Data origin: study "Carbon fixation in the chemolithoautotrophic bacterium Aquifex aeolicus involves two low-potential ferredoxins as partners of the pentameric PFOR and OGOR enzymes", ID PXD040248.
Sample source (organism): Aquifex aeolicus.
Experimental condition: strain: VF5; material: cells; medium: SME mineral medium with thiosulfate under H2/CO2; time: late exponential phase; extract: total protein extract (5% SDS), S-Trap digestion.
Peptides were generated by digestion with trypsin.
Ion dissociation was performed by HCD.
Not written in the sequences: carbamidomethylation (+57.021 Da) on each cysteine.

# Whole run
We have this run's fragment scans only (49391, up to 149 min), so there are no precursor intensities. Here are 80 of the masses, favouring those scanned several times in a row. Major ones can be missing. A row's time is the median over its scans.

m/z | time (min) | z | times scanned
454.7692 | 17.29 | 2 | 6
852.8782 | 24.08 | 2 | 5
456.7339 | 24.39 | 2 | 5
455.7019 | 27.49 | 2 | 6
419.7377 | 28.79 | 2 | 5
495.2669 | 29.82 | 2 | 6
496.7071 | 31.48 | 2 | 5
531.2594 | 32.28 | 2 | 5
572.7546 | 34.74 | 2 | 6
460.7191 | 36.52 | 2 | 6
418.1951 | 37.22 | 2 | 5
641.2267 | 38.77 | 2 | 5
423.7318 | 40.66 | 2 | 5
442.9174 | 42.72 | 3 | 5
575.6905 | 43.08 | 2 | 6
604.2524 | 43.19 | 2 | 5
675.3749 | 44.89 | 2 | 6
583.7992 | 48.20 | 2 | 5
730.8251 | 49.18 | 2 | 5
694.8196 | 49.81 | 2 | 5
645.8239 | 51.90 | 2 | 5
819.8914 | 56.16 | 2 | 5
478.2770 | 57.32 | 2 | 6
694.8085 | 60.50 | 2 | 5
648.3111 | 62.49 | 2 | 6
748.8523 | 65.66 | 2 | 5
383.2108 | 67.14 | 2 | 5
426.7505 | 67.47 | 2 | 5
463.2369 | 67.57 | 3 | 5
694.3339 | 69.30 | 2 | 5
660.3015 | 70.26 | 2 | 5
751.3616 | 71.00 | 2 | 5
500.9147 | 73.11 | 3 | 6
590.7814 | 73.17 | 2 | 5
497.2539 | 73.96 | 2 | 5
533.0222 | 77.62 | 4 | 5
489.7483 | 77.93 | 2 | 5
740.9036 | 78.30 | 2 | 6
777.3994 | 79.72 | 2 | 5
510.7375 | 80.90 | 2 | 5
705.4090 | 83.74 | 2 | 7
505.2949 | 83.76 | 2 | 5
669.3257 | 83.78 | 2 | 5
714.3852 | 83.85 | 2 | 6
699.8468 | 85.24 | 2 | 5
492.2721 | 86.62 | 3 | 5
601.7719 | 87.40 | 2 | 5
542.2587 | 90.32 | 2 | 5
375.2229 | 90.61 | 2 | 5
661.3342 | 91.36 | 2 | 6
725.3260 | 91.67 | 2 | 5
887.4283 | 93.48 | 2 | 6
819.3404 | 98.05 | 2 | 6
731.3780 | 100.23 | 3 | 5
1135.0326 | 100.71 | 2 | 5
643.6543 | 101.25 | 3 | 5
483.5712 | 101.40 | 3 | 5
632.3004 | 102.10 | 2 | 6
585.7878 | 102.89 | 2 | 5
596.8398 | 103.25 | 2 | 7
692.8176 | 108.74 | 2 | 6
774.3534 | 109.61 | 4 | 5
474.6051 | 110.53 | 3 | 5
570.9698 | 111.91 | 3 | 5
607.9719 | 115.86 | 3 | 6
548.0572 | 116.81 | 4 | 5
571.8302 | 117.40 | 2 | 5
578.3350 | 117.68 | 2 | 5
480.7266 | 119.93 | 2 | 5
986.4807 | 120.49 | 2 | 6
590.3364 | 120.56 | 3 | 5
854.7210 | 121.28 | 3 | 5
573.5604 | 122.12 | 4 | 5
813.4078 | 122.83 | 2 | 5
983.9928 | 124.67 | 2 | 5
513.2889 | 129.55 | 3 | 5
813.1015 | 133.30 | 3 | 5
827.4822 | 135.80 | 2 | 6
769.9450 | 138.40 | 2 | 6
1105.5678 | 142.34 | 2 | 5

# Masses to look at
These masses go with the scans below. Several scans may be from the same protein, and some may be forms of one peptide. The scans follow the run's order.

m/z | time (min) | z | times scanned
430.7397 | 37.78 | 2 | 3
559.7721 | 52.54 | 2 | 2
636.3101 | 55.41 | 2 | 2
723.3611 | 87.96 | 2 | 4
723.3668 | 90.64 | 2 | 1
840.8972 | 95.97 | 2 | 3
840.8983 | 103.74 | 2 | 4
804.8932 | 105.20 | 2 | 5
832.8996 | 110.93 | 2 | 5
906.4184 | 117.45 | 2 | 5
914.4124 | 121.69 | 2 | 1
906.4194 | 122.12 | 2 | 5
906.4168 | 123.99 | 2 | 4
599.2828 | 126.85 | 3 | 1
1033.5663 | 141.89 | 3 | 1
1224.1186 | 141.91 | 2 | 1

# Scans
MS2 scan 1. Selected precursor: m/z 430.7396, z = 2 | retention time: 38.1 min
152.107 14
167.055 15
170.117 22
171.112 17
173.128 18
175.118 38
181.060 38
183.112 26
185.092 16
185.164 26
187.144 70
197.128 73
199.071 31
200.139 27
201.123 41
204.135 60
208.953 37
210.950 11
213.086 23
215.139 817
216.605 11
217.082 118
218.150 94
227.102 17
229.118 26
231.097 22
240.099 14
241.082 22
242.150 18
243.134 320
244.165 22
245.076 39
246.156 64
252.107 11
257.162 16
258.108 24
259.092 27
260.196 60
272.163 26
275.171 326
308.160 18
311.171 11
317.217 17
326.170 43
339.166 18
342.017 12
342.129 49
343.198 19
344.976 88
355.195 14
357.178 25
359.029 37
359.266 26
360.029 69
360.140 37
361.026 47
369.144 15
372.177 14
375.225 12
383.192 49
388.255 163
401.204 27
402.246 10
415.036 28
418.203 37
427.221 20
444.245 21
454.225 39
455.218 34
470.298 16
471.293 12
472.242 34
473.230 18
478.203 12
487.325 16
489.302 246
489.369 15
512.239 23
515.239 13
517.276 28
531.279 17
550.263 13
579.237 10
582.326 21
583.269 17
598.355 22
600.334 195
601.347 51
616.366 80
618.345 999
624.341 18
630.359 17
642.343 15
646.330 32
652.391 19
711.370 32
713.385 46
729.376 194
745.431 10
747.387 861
Likeliest peptide: LEETLGAK (0.99)
Annotation: 171.112 LG internal | 200.139 y2-H2O | 201.123 y2-NH3 | 213.086 ET-H2O internal | 215.139 a2 | 218.150 y2 | 231.097 ET internal | 241.082 EE-H2O internal | 242.150 LGA internal | 243.134 b2 | 257.162 y3-H2O | 259.092 EE internal | 275.171 y3 | 342.129 EET-H2O internal | 343.198 TLGA internal | 360.140 EET internal | 372.177 b3 | 388.255 y4 | 401.204 ETLG internal | 455.218 b4-H2O | 471.293 y5-H2O | 489.302 y5 | 600.334 y6-H2O | 618.345 y6 | 729.376 y7-H2O | 747.387 y7

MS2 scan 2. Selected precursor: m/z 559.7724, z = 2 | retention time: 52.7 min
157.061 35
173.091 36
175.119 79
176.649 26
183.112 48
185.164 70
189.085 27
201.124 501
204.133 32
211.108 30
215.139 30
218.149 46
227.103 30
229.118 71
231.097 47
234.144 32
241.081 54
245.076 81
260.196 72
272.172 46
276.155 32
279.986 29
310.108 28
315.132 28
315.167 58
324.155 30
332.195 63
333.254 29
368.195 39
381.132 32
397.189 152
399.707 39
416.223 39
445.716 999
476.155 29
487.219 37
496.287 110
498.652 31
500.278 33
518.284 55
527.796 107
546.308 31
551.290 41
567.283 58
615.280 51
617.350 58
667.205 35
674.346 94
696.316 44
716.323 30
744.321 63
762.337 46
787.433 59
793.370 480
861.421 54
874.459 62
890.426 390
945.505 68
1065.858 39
Likeliest peptide: DIPPEYQEK (0.99)
Annotation: 201.124 a2 | 211.108 b2-H2O | 227.103 PE internal | 229.118 b2 | 276.155 y2 | 324.155 PPE internal | 397.189 y6^2+ | 445.716 y7^2+ | 487.219 PPEY internal | 567.283 y4 | 615.280 PPEYQ internal | 696.316 y5 | 744.321 PPEYQE internal | 793.370 y6 | 890.426 y7

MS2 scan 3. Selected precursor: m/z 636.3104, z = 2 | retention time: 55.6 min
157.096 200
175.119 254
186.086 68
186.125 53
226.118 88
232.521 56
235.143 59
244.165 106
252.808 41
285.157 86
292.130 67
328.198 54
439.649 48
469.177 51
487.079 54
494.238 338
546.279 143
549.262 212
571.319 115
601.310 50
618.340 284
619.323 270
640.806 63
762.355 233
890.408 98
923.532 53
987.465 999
Likeliest peptide: GVQPQSEANWR (0.99)
Annotation: 157.096 b2 | 175.119 y1 | 186.086 AN internal | 226.118 QP internal | 285.157 b3 | 494.238 y8^2+ | 546.279 y4 | 549.262 y9-H2O^2+ | 762.355 y6 | 890.408 y7 | 987.465 y8

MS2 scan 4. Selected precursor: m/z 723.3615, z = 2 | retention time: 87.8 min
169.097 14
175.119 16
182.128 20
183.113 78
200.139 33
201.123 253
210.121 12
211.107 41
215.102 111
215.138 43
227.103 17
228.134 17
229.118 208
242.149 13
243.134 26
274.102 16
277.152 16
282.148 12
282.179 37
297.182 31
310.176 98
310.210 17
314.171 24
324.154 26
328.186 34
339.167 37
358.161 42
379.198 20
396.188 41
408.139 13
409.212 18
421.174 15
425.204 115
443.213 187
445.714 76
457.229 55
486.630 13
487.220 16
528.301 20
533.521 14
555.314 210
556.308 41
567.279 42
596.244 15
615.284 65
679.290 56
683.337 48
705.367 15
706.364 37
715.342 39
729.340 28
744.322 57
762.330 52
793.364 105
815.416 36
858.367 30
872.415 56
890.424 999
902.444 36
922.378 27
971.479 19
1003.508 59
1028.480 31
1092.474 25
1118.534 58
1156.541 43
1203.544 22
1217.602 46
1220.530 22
Compared with scan 2, this peptide measures about 327.18 Da heavier. Shared peaks include scan 2's y4, y6, y7 and y7^2+.
Likeliest peptide: EVVDIPPEYQEK (0.99)
Annotation: 201.123 a2 | 211.107 b2-H2O | 215.102 VD internal | 227.103 PE internal | 229.118 b2 | 310.176 b3-H2O | 314.171 VVD internal | 324.154 PPE internal | 328.186 b3 | 421.174 EYQ internal | 425.204 b4-H2O | 443.213 b4 | 445.714 y7^2+ | 487.220 PPEY internal | 567.279 y4 | 679.290 y5-NH3 | 744.322 PPEYQE internal | 793.364 y6 | 872.415 y7-H2O | 890.424 y7 | 1003.508 y8 | 1118.534 y9 | 1217.602 y10

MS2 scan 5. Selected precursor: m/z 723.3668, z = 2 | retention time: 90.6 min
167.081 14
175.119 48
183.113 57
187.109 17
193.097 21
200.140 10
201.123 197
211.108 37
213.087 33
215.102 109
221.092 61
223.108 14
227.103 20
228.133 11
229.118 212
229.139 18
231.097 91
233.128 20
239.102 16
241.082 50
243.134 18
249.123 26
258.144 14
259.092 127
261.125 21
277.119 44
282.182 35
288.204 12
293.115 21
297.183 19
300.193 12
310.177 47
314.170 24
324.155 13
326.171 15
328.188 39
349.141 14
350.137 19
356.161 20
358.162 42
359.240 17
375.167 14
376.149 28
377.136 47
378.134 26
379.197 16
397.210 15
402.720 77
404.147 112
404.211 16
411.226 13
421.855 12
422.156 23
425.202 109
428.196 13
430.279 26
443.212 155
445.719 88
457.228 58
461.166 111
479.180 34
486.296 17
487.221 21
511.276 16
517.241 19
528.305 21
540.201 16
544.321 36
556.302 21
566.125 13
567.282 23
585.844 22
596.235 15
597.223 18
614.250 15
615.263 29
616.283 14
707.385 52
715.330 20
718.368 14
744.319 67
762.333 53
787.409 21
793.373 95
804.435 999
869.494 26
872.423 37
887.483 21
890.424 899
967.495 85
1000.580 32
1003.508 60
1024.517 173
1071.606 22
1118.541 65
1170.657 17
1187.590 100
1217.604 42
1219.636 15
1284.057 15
The same precursor as scan 4, but 3 min later. Recurring here: that scan's b4, y4, y6, y7, y7^2+, y8, y9 and y10.
Likeliest peptide: EVVDIPPEYQEK (0.90)
Annotation: 201.123 a2 | 211.108 b2-H2O | 229.118 b2 | 258.144 y2-H2O | 300.193 a3 | 310.177 b3-H2O | 314.170 VVD internal | 324.155 PPE internal | 326.171 DIP internal | 328.188 b3 | 404.211 y3 | 425.202 b4-H2O | 443.212 b4 | 445.719 y7^2+ | 487.221 PPEY internal | 528.305 a5 | 556.302 b5 | 567.282 y4 | 744.319 PPEYQE internal | 793.373 y6 | 872.423 y7-H2O | 890.424 y7 | 1003.508 y8 | 1024.517 b9-H2O | 1118.541 y9 | 1217.604 y10

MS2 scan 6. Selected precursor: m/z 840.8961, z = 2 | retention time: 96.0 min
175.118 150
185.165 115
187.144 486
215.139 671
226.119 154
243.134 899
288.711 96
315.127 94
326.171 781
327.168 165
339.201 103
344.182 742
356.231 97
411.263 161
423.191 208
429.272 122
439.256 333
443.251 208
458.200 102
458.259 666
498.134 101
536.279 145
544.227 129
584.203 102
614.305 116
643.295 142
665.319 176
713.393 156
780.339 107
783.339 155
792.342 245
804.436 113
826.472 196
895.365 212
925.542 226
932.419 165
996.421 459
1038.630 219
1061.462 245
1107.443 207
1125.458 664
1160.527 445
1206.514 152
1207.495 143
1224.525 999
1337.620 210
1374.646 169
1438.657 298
Likeliest peptide: IETIVETDDELM(+15.99)EK (0.99)
Annotation: 215.139 a2 | 243.134 b2 | 326.171 b3-H2O | 344.182 b3 | 423.191 y3 | 439.256 b4-H2O | 443.251 ETIV internal | 536.279 y4 | 665.319 y5 | 780.339 y6 | 895.365 y7 | 932.419 y8-CH4SO | 996.421 y8 | 1061.462 y9-CH4SO | 1107.443 y9-H2O | 1125.458 y9 | 1160.527 y10-CH4SO | 1206.514 y10-H2O | 1207.495 y10-NH3 | 1224.525 y10 | 1337.620 y11 | 1438.657 y12

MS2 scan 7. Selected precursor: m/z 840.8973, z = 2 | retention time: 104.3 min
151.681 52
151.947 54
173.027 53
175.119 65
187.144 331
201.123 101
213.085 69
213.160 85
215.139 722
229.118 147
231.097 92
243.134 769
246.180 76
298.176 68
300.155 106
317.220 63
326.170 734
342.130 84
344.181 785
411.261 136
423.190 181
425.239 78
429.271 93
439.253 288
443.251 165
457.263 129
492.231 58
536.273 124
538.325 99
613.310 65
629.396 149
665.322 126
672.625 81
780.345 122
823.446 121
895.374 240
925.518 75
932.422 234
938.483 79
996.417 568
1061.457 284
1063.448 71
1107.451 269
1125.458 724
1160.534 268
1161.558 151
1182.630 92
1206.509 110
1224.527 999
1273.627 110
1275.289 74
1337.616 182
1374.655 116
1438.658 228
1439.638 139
The same precursor as scan 6, but 8 min later. Recurring here: that scan's y5, y6, y7, y8, y9, y10, y11 and y12.
Likeliest peptide: IETIVETDDELM(+15.99)EK (0.99)
Annotation: 201.123 VE-CO internal | 213.085 ET-H2O internal | 213.160 IV internal | 215.139 a2 | 229.118 VE internal | 231.097 ET internal | 243.134 b2 | 326.170 b3-H2O | 344.181 b3 | 423.190 y3 | 429.271 a4 | 439.253 b4-H2O | 443.251 ETIV internal | 457.263 b4 | 536.273 y4 | 538.325 b5-H2O | 665.322 y5 | 780.345 y6 | 895.374 y7 | 932.422 y8-CH4SO | 996.417 y8 | 1061.457 y9-CH4SO | 1107.451 y9-H2O | 1125.458 y9 | 1160.534 y10-CH4SO | 1206.509 y10-H2O | 1224.527 y10 | 1337.616 y11 | 1374.655 y12-CH4SO | 1438.658 y12

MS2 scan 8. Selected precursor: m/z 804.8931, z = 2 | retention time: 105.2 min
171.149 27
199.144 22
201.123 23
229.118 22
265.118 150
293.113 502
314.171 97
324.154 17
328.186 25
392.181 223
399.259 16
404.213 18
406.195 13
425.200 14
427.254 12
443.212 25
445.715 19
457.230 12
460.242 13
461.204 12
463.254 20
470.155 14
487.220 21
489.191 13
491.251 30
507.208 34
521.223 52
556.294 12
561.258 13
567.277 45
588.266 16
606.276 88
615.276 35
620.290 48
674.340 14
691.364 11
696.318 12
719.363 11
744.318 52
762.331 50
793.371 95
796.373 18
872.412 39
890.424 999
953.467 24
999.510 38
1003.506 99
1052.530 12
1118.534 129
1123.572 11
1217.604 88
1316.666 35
Compared with scan 5, the neutral mass is about 163.05 Da heavier. Recurring here: scan 5's y3, y4, y6, y7, y7^2+, y8, y9 and y10. Shifted by that mass: that scan's b2 to 392.181 (b3 here), b3 to 491.251 (b4 here), b4 to 606.276 (b5 here), b5 to 719.363 (b6 here).
Likeliest peptide: YEVVDIPPEYQEK (0.99)
Annotation: 171.149 VV-CO internal | 199.144 VV internal | 201.123 EV-CO internal | 229.118 EV internal | 265.118 a2 | 293.113 b2 | 314.171 VVD internal | 324.154 PPE internal | 328.186 EVV internal | 392.181 b3 | 404.213 y3 | 427.254 VVDI internal | 443.212 EVVD internal | 445.715 y7^2+ | 463.254 a4 | 487.220 PPEY internal | 491.251 b4 | 567.277 y4 | 588.266 b5-H2O | 606.276 b5 | 615.276 PPEYQ internal | 691.364 a6 | 696.318 y5 | 719.363 b6 | 744.318 PPEYQE internal | 793.371 y6 | 796.373 precursor-NH3^2+ | 872.412 y7-H2O | 890.424 y7 | 1003.506 y8 | 1118.534 y9 | 1217.604 y10 | 1316.666 y11

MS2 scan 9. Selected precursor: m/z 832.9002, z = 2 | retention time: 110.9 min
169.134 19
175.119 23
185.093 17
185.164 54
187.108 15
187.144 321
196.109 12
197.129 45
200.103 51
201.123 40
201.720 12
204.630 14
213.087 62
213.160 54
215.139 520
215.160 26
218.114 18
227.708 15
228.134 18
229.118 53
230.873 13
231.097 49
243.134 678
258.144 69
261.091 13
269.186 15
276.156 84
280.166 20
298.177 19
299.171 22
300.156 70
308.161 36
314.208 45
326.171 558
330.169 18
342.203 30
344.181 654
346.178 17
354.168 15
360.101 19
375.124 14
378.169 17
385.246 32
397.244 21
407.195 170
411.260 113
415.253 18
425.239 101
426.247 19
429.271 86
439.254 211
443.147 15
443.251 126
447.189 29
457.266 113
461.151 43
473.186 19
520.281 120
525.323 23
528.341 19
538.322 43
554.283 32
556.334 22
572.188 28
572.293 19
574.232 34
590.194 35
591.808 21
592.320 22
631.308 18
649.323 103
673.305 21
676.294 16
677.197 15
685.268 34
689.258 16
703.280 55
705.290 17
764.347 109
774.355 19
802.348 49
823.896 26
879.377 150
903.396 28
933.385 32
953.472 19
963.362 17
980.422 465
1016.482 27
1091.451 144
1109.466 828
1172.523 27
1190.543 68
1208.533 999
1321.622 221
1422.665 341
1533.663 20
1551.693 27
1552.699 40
Against scan 6, this peptide measures about 15.99 Da lighter. The peaks in common include scan 6's b2 and b3. Moved by the same mass: that scan's y3 to 407.195, y4 to 520.281, y5 to 649.323, y6 to 764.347, y7 to 879.377.
Likeliest peptide: IETIVETDDELMEK (0.99)
Annotation: 185.164 IV-CO internal | 201.123 VE-CO internal | 213.087 ET-H2O internal | 213.160 IV internal | 215.139 a2 | 229.118 VE internal | 231.097 ET internal | 243.134 b2 | 258.144 y2-H2O | 261.091 ME internal | 276.156 y2 | 314.208 TIV internal | 326.171 b3-H2O | 342.203 IVE internal | 344.181 b3 | 360.101 DDE internal | 407.195 y3 | 429.271 a4 | 439.254 b4-H2O | 443.251 ETIV internal | 457.266 b4 | 461.151 ETDD internal | 473.186 DDEL internal | 520.281 y4 | 528.341 a5 | 538.322 b5-H2O | 556.334 b5 | 631.308 y5-H2O | 649.323 y5 | 764.347 y6 | 823.896 precursor-H2O^2+ | 879.377 y7 | 980.422 y8 | 1016.482 b9 | 1091.451 y9-H2O | 1109.466 y9 | 1208.533 y10 | 1321.622 y11 | 1422.665 y12

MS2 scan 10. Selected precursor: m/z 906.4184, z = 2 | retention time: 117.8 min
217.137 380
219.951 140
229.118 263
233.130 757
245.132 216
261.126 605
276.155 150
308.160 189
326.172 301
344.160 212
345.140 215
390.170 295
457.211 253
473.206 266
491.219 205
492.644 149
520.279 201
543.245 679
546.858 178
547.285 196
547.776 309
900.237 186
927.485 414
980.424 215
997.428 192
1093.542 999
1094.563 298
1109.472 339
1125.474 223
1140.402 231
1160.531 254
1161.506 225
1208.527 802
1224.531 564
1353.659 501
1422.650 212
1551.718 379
Relative to scan 9, the neutral mass is about 147.04 Da heavier. The peaks in common include that scan's y2, y4, y8, y9, y10 and y12. Shifted by that mass: that scan's b2 to 390.170 (b3 here), b3 to 491.219 (b4 here).
Likeliest peptide: M(+15.99)IETIVETDDELMEK (0.99)
Annotation: 233.130 a2 | 261.126 b2 | 276.155 y2 | 326.172 b3-CH4SO | 390.170 b3 | 473.206 b4-H2O | 491.219 b4 | 520.279 y4 | 980.424 y8 | 1109.472 y9 | 1208.527 y10 | 1422.650 y12 | 1551.718 y13

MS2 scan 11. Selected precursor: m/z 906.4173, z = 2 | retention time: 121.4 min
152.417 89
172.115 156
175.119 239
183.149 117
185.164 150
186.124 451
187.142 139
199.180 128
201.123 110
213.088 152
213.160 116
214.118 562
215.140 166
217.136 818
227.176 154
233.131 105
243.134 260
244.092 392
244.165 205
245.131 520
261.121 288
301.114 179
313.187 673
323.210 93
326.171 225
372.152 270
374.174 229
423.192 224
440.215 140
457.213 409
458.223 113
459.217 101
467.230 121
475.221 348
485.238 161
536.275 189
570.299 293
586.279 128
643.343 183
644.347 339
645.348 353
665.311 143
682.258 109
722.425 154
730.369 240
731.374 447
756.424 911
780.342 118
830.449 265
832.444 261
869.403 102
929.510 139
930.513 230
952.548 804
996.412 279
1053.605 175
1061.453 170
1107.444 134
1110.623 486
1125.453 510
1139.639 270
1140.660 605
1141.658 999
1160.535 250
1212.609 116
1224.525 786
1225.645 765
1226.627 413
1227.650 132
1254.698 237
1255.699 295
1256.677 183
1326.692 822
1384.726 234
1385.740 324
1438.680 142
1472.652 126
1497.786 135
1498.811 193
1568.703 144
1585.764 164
Relative to scan 7, this peptide measures about 131.04 Da heavier. The peaks in common include scan 7's y3, y4, y5, y6, y8, y9, y10 and y12. Moved by the same mass: scan 7's b2 to 374.174 (b3 here), b3 to 475.221 (b4 here).
Likeliest peptide: MIETIVETDDELM(+15.99)EK (0.99)
Annotation: 217.136 a2 | 245.131 b2 | 374.174 b3 | 423.192 y3 | 457.213 b4-H2O | 475.221 b4 | 536.275 y4 | 570.299 b5-H2O | 665.311 y5 | 780.342 y6 | 996.412 y8 | 1107.444 y9-H2O | 1125.453 y9 | 1160.535 y10-CH4SO | 1224.525 y10 | 1438.680 y12

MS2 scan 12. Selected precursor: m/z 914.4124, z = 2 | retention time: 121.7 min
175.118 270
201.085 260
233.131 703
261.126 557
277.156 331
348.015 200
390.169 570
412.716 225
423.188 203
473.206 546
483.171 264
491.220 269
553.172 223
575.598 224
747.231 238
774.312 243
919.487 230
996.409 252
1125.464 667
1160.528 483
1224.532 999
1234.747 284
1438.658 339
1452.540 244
Against scan 10, the neutral mass is about 15.99 Da heavier. Shared peaks include that scan's b2, b3 and b4. Moved by the same mass: scan 10's y8 to 996.409, y9 to 1125.464, y10 to 1224.532, y12 to 1438.658.
Likeliest peptide: M(+15.99)IETIVETDDELM(+15.99)EK (0.99)
Annotation: 233.131 a2 | 261.126 b2 | 390.169 b3 | 423.188 y3 | 473.206 b4-H2O | 491.220 b4 | 996.409 y8 | 1125.464 y9 | 1160.528 y10-CH4SO | 1224.532 y10 | 1438.658 y12

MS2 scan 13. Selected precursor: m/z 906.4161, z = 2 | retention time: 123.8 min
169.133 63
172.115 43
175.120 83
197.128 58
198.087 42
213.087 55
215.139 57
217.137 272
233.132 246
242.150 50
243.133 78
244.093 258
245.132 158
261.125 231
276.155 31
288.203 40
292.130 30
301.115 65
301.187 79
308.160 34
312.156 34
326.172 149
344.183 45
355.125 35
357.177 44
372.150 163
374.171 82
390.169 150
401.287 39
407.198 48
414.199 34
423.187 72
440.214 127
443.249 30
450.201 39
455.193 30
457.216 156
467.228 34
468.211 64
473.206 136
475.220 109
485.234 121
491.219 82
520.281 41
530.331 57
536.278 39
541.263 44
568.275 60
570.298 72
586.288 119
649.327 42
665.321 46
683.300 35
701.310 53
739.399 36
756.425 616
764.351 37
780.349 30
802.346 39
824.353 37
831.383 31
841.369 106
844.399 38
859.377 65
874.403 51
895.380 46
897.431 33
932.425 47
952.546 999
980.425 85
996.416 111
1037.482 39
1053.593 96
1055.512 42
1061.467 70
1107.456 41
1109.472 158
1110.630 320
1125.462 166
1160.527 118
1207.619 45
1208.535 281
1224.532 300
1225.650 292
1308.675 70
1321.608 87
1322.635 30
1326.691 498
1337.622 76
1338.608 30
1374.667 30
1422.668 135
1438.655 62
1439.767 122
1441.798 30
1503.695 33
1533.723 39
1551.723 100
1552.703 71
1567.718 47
Same precursor as scan 11, but 2 min later. Shared peaks include scan 11's y3, y4, y5, y6, y8, y9, y10 and y12.
Likeliest peptide: MIETIVETDDELM(+15.99)EK (0.85); or M(+15.99)IETIVETDDELMEK (0.15)
Annotation (top candidate): 217.137 a2 | 245.132 b2 | 276.155 y2 | 374.171 b3 | 423.187 y3 | 457.216 b4-H2O | 475.220 b4 | 536.278 y4 | 570.298 b5-H2O | 665.321 y5 | 780.349 y6 | 895.380 y7 | 932.425 y8-CH4SO | 996.416 y8 | 1061.467 y9-CH4SO | 1107.456 y9-H2O | 1125.462 y9 | 1160.527 y10-CH4SO | 1224.532 y10 | 1337.622 y11 | 1374.667 y12-CH4SO | 1438.655 y12 | 1567.718 y13
Apparently also in the isolation window: AGDQLTDGTPVPEEILR, 2+, precursor 905.96. Ions: 175.120 y1 | 244.093 b3 | 288.203 y2 | 372.150 b4 | 401.287 y3 | 485.234 b5 | 530.331 y4 | 586.288 b6 | 701.310 b7 | 756.425 y6 | 859.377 b9 | 952.546 y8 | 1053.593 y9 | 1225.650 y11 | 1326.691 y12 | 1439.767 y13

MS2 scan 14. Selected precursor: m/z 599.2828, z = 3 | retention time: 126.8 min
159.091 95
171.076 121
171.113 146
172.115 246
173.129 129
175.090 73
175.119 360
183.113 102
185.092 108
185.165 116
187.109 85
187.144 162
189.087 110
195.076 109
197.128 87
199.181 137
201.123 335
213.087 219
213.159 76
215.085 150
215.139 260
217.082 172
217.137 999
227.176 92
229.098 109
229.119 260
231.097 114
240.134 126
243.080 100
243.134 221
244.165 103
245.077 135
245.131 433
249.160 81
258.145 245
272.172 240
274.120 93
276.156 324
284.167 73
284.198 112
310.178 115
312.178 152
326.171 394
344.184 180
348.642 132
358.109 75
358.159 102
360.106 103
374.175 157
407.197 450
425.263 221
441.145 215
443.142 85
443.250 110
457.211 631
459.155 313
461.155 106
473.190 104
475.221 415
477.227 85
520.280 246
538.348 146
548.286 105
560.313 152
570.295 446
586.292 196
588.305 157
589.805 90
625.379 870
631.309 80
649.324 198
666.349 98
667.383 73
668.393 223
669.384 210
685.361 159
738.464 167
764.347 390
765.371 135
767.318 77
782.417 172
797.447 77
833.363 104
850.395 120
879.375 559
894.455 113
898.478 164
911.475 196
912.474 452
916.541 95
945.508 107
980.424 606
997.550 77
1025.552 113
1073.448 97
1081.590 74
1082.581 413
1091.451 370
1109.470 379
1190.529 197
Relative to scan 13, the neutral mass is about 15.99 Da lighter. The peaks in common include that scan's b2, b3, b4 and y2. Moved by the same mass: scan 13's y3 to 407.197, y4 to 520.280, y5 to 649.324, y6 to 764.347, y7 to 879.375.
Likeliest peptide: MIETIVETDDELMEK (0.99)
Annotation: 217.137 a2 | 245.131 b2 | 258.145 y2-H2O | 276.156 y2 | 326.171 IET-H2O internal | 344.184 IET internal | 358.159 DEL internal | 360.106 DDE internal | 374.175 b3 | 407.197 y3 | 443.250 ETIV internal | 457.211 b4-H2O | 461.155 ETDD internal | 473.190 DDEL internal | 475.221 b4 | 520.280 y4 | 560.313 a5 | 570.295 b5-H2O | 588.305 b5 | 631.309 y5-H2O | 649.324 y5 | 764.347 y6 | 879.375 y7 | 980.424 y8 | 1091.451 y9-H2O | 1109.470 y9 | 1190.529 y10-H2O

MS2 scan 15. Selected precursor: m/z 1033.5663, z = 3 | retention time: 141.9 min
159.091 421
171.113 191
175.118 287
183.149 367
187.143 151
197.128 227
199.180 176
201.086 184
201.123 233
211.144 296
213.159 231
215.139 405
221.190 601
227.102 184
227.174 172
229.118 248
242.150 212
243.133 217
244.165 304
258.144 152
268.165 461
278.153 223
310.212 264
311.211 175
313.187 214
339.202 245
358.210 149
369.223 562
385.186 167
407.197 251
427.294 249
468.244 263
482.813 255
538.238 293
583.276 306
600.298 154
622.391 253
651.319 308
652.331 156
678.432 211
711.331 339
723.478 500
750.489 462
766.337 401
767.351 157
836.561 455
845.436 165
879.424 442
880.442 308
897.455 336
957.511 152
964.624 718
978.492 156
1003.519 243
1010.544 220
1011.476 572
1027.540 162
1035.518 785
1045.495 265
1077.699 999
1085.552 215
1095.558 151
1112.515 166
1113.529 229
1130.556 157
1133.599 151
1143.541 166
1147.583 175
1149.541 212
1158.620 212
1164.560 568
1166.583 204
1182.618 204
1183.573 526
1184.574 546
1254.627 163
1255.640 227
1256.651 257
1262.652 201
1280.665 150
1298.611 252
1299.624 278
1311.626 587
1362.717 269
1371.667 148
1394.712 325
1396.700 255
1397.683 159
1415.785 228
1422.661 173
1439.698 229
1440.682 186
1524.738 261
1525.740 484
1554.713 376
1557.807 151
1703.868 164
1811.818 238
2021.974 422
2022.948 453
Likeliest peptide: LTIKPVAIQIPLGAEDQFEGVIDLMEMK (0.90)
Annotation: 187.143 a2 | 197.128 b2-H2O | 215.139 b2 | 242.150 LGA internal | 268.165 PVA internal | 278.153 y2 | 310.212 b3-H2O | 313.187 AIQ internal | 339.202 QIP internal | 407.197 y3 | 468.244 PLGAE internal | 482.813 b9^2+ | 538.238 y4 | 622.391 PVAIQI internal | 651.319 y5 | 711.331 y12-H2O^2+ | 723.478 b7 | 766.337 y6 | 836.561 b8 | 879.424 y7 | 964.624 b9 | 978.492 y8 | 1011.476 y18^2+ | 1027.540 precursor-H2O^3+ | 1035.518 y9 | 1077.699 b10 | 1164.560 y10 | 1311.626 y11 | 1422.661 y12-NH3 | 1439.698 y12 | 1554.713 y13 | 1811.818 y16 | 2021.974 y18

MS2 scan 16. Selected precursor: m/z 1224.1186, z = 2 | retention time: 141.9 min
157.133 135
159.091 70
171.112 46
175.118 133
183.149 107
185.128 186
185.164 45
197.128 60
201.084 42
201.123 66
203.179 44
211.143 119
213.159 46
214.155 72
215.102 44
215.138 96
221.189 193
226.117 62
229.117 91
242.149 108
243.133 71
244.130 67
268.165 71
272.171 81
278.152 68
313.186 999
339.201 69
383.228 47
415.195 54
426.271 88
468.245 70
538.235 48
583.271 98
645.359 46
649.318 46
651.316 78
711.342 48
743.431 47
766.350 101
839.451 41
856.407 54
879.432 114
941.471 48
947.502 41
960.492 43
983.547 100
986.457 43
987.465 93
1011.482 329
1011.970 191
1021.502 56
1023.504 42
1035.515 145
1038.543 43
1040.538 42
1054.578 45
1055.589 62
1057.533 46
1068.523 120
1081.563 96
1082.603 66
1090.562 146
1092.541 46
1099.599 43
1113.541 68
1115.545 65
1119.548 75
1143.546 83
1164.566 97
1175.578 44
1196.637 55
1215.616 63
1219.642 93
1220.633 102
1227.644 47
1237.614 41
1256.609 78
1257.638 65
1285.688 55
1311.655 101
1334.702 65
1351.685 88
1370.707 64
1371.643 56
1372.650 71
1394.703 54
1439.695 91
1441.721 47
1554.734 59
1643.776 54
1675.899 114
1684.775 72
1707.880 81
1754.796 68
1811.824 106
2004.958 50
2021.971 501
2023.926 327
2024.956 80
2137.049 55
Compared with scan 15, the neutral mass is about 651.45 Da lighter. Shared peaks include scan 15's y7, y9, y10, y12, y13, y16, y18 and y18^2+.
Likeliest peptide: AIQIPLGAEDQFEGVIDLMEMK (0.99)
Annotation: 157.133 a2 | 185.128 b2 | 242.149 LGA internal | 268.165 PLG internal | 278.152 y2 | 313.186 b3 | 339.201 QIP internal | 426.271 b4 | 468.245 PLGAE internal | 538.235 y4 | 583.271 PLGAED internal | 651.316 y5 | 711.342 y12-H2O^2+ | 766.350 y6 | 879.432 y7 | 960.492 y8-H2O | 1011.482 y18^2+ | 1035.515 y9 | 1119.548 b11-NH3 | 1164.566 y10 | 1215.616 precursor-NH3^2+ | 1311.655 y11 | 1394.703 b13-H2O | 1439.695 y12 | 1554.734 y13 | 1754.796 y15 | 1811.824 y16 | 2004.958 y18-NH3 | 2021.971 y18

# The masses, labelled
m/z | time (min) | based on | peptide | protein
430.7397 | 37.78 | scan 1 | LEETLGAK | fusA
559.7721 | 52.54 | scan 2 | DIPPEYQEK | fusA
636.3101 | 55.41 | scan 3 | GVQPQSEANWR | fusA
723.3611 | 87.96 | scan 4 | EVVDIPPEYQEK | fusA
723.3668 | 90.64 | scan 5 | EVVDIPPEYQEK | fusA
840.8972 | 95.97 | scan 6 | IETIVETDDELM(+15.99)EK | fusA
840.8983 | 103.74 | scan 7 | IETIVETDDELM(+15.99)EK | fusA
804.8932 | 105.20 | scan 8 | YEVVDIPPEYQEK | fusA
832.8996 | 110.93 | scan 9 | IETIVETDDELMEK | fusA
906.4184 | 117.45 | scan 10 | M(+15.99)IETIVETDDELMEK | fusA
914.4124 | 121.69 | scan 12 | M(+15.99)IETIVETDDELM(+15.99)EK | fusA
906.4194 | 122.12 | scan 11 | MIETIVETDDELM(+15.99)EK | fusA
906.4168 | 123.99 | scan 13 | MIETIVETDDELM(+15.99)EK (site uncertain) | fusA
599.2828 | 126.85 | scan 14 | MIETIVETDDELMEK | fusA
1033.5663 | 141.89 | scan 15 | LTIKPVAIQIPLGAEDQFEGVIDLMEMK | fusA
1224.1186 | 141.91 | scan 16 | AIQIPLGAEDQFEGVIDLMEMK | fusA

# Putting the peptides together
- Scans 1, 2, 3, 4, 5, 6, 7, 8, 9, 10, 11, 12, 13, 14, 15 and 16: 9 peptides of Elongation factor G (fusA, O66428). These scans cover residues 115-125, 159-186, 191-211 and 219-233 of its 699 residues.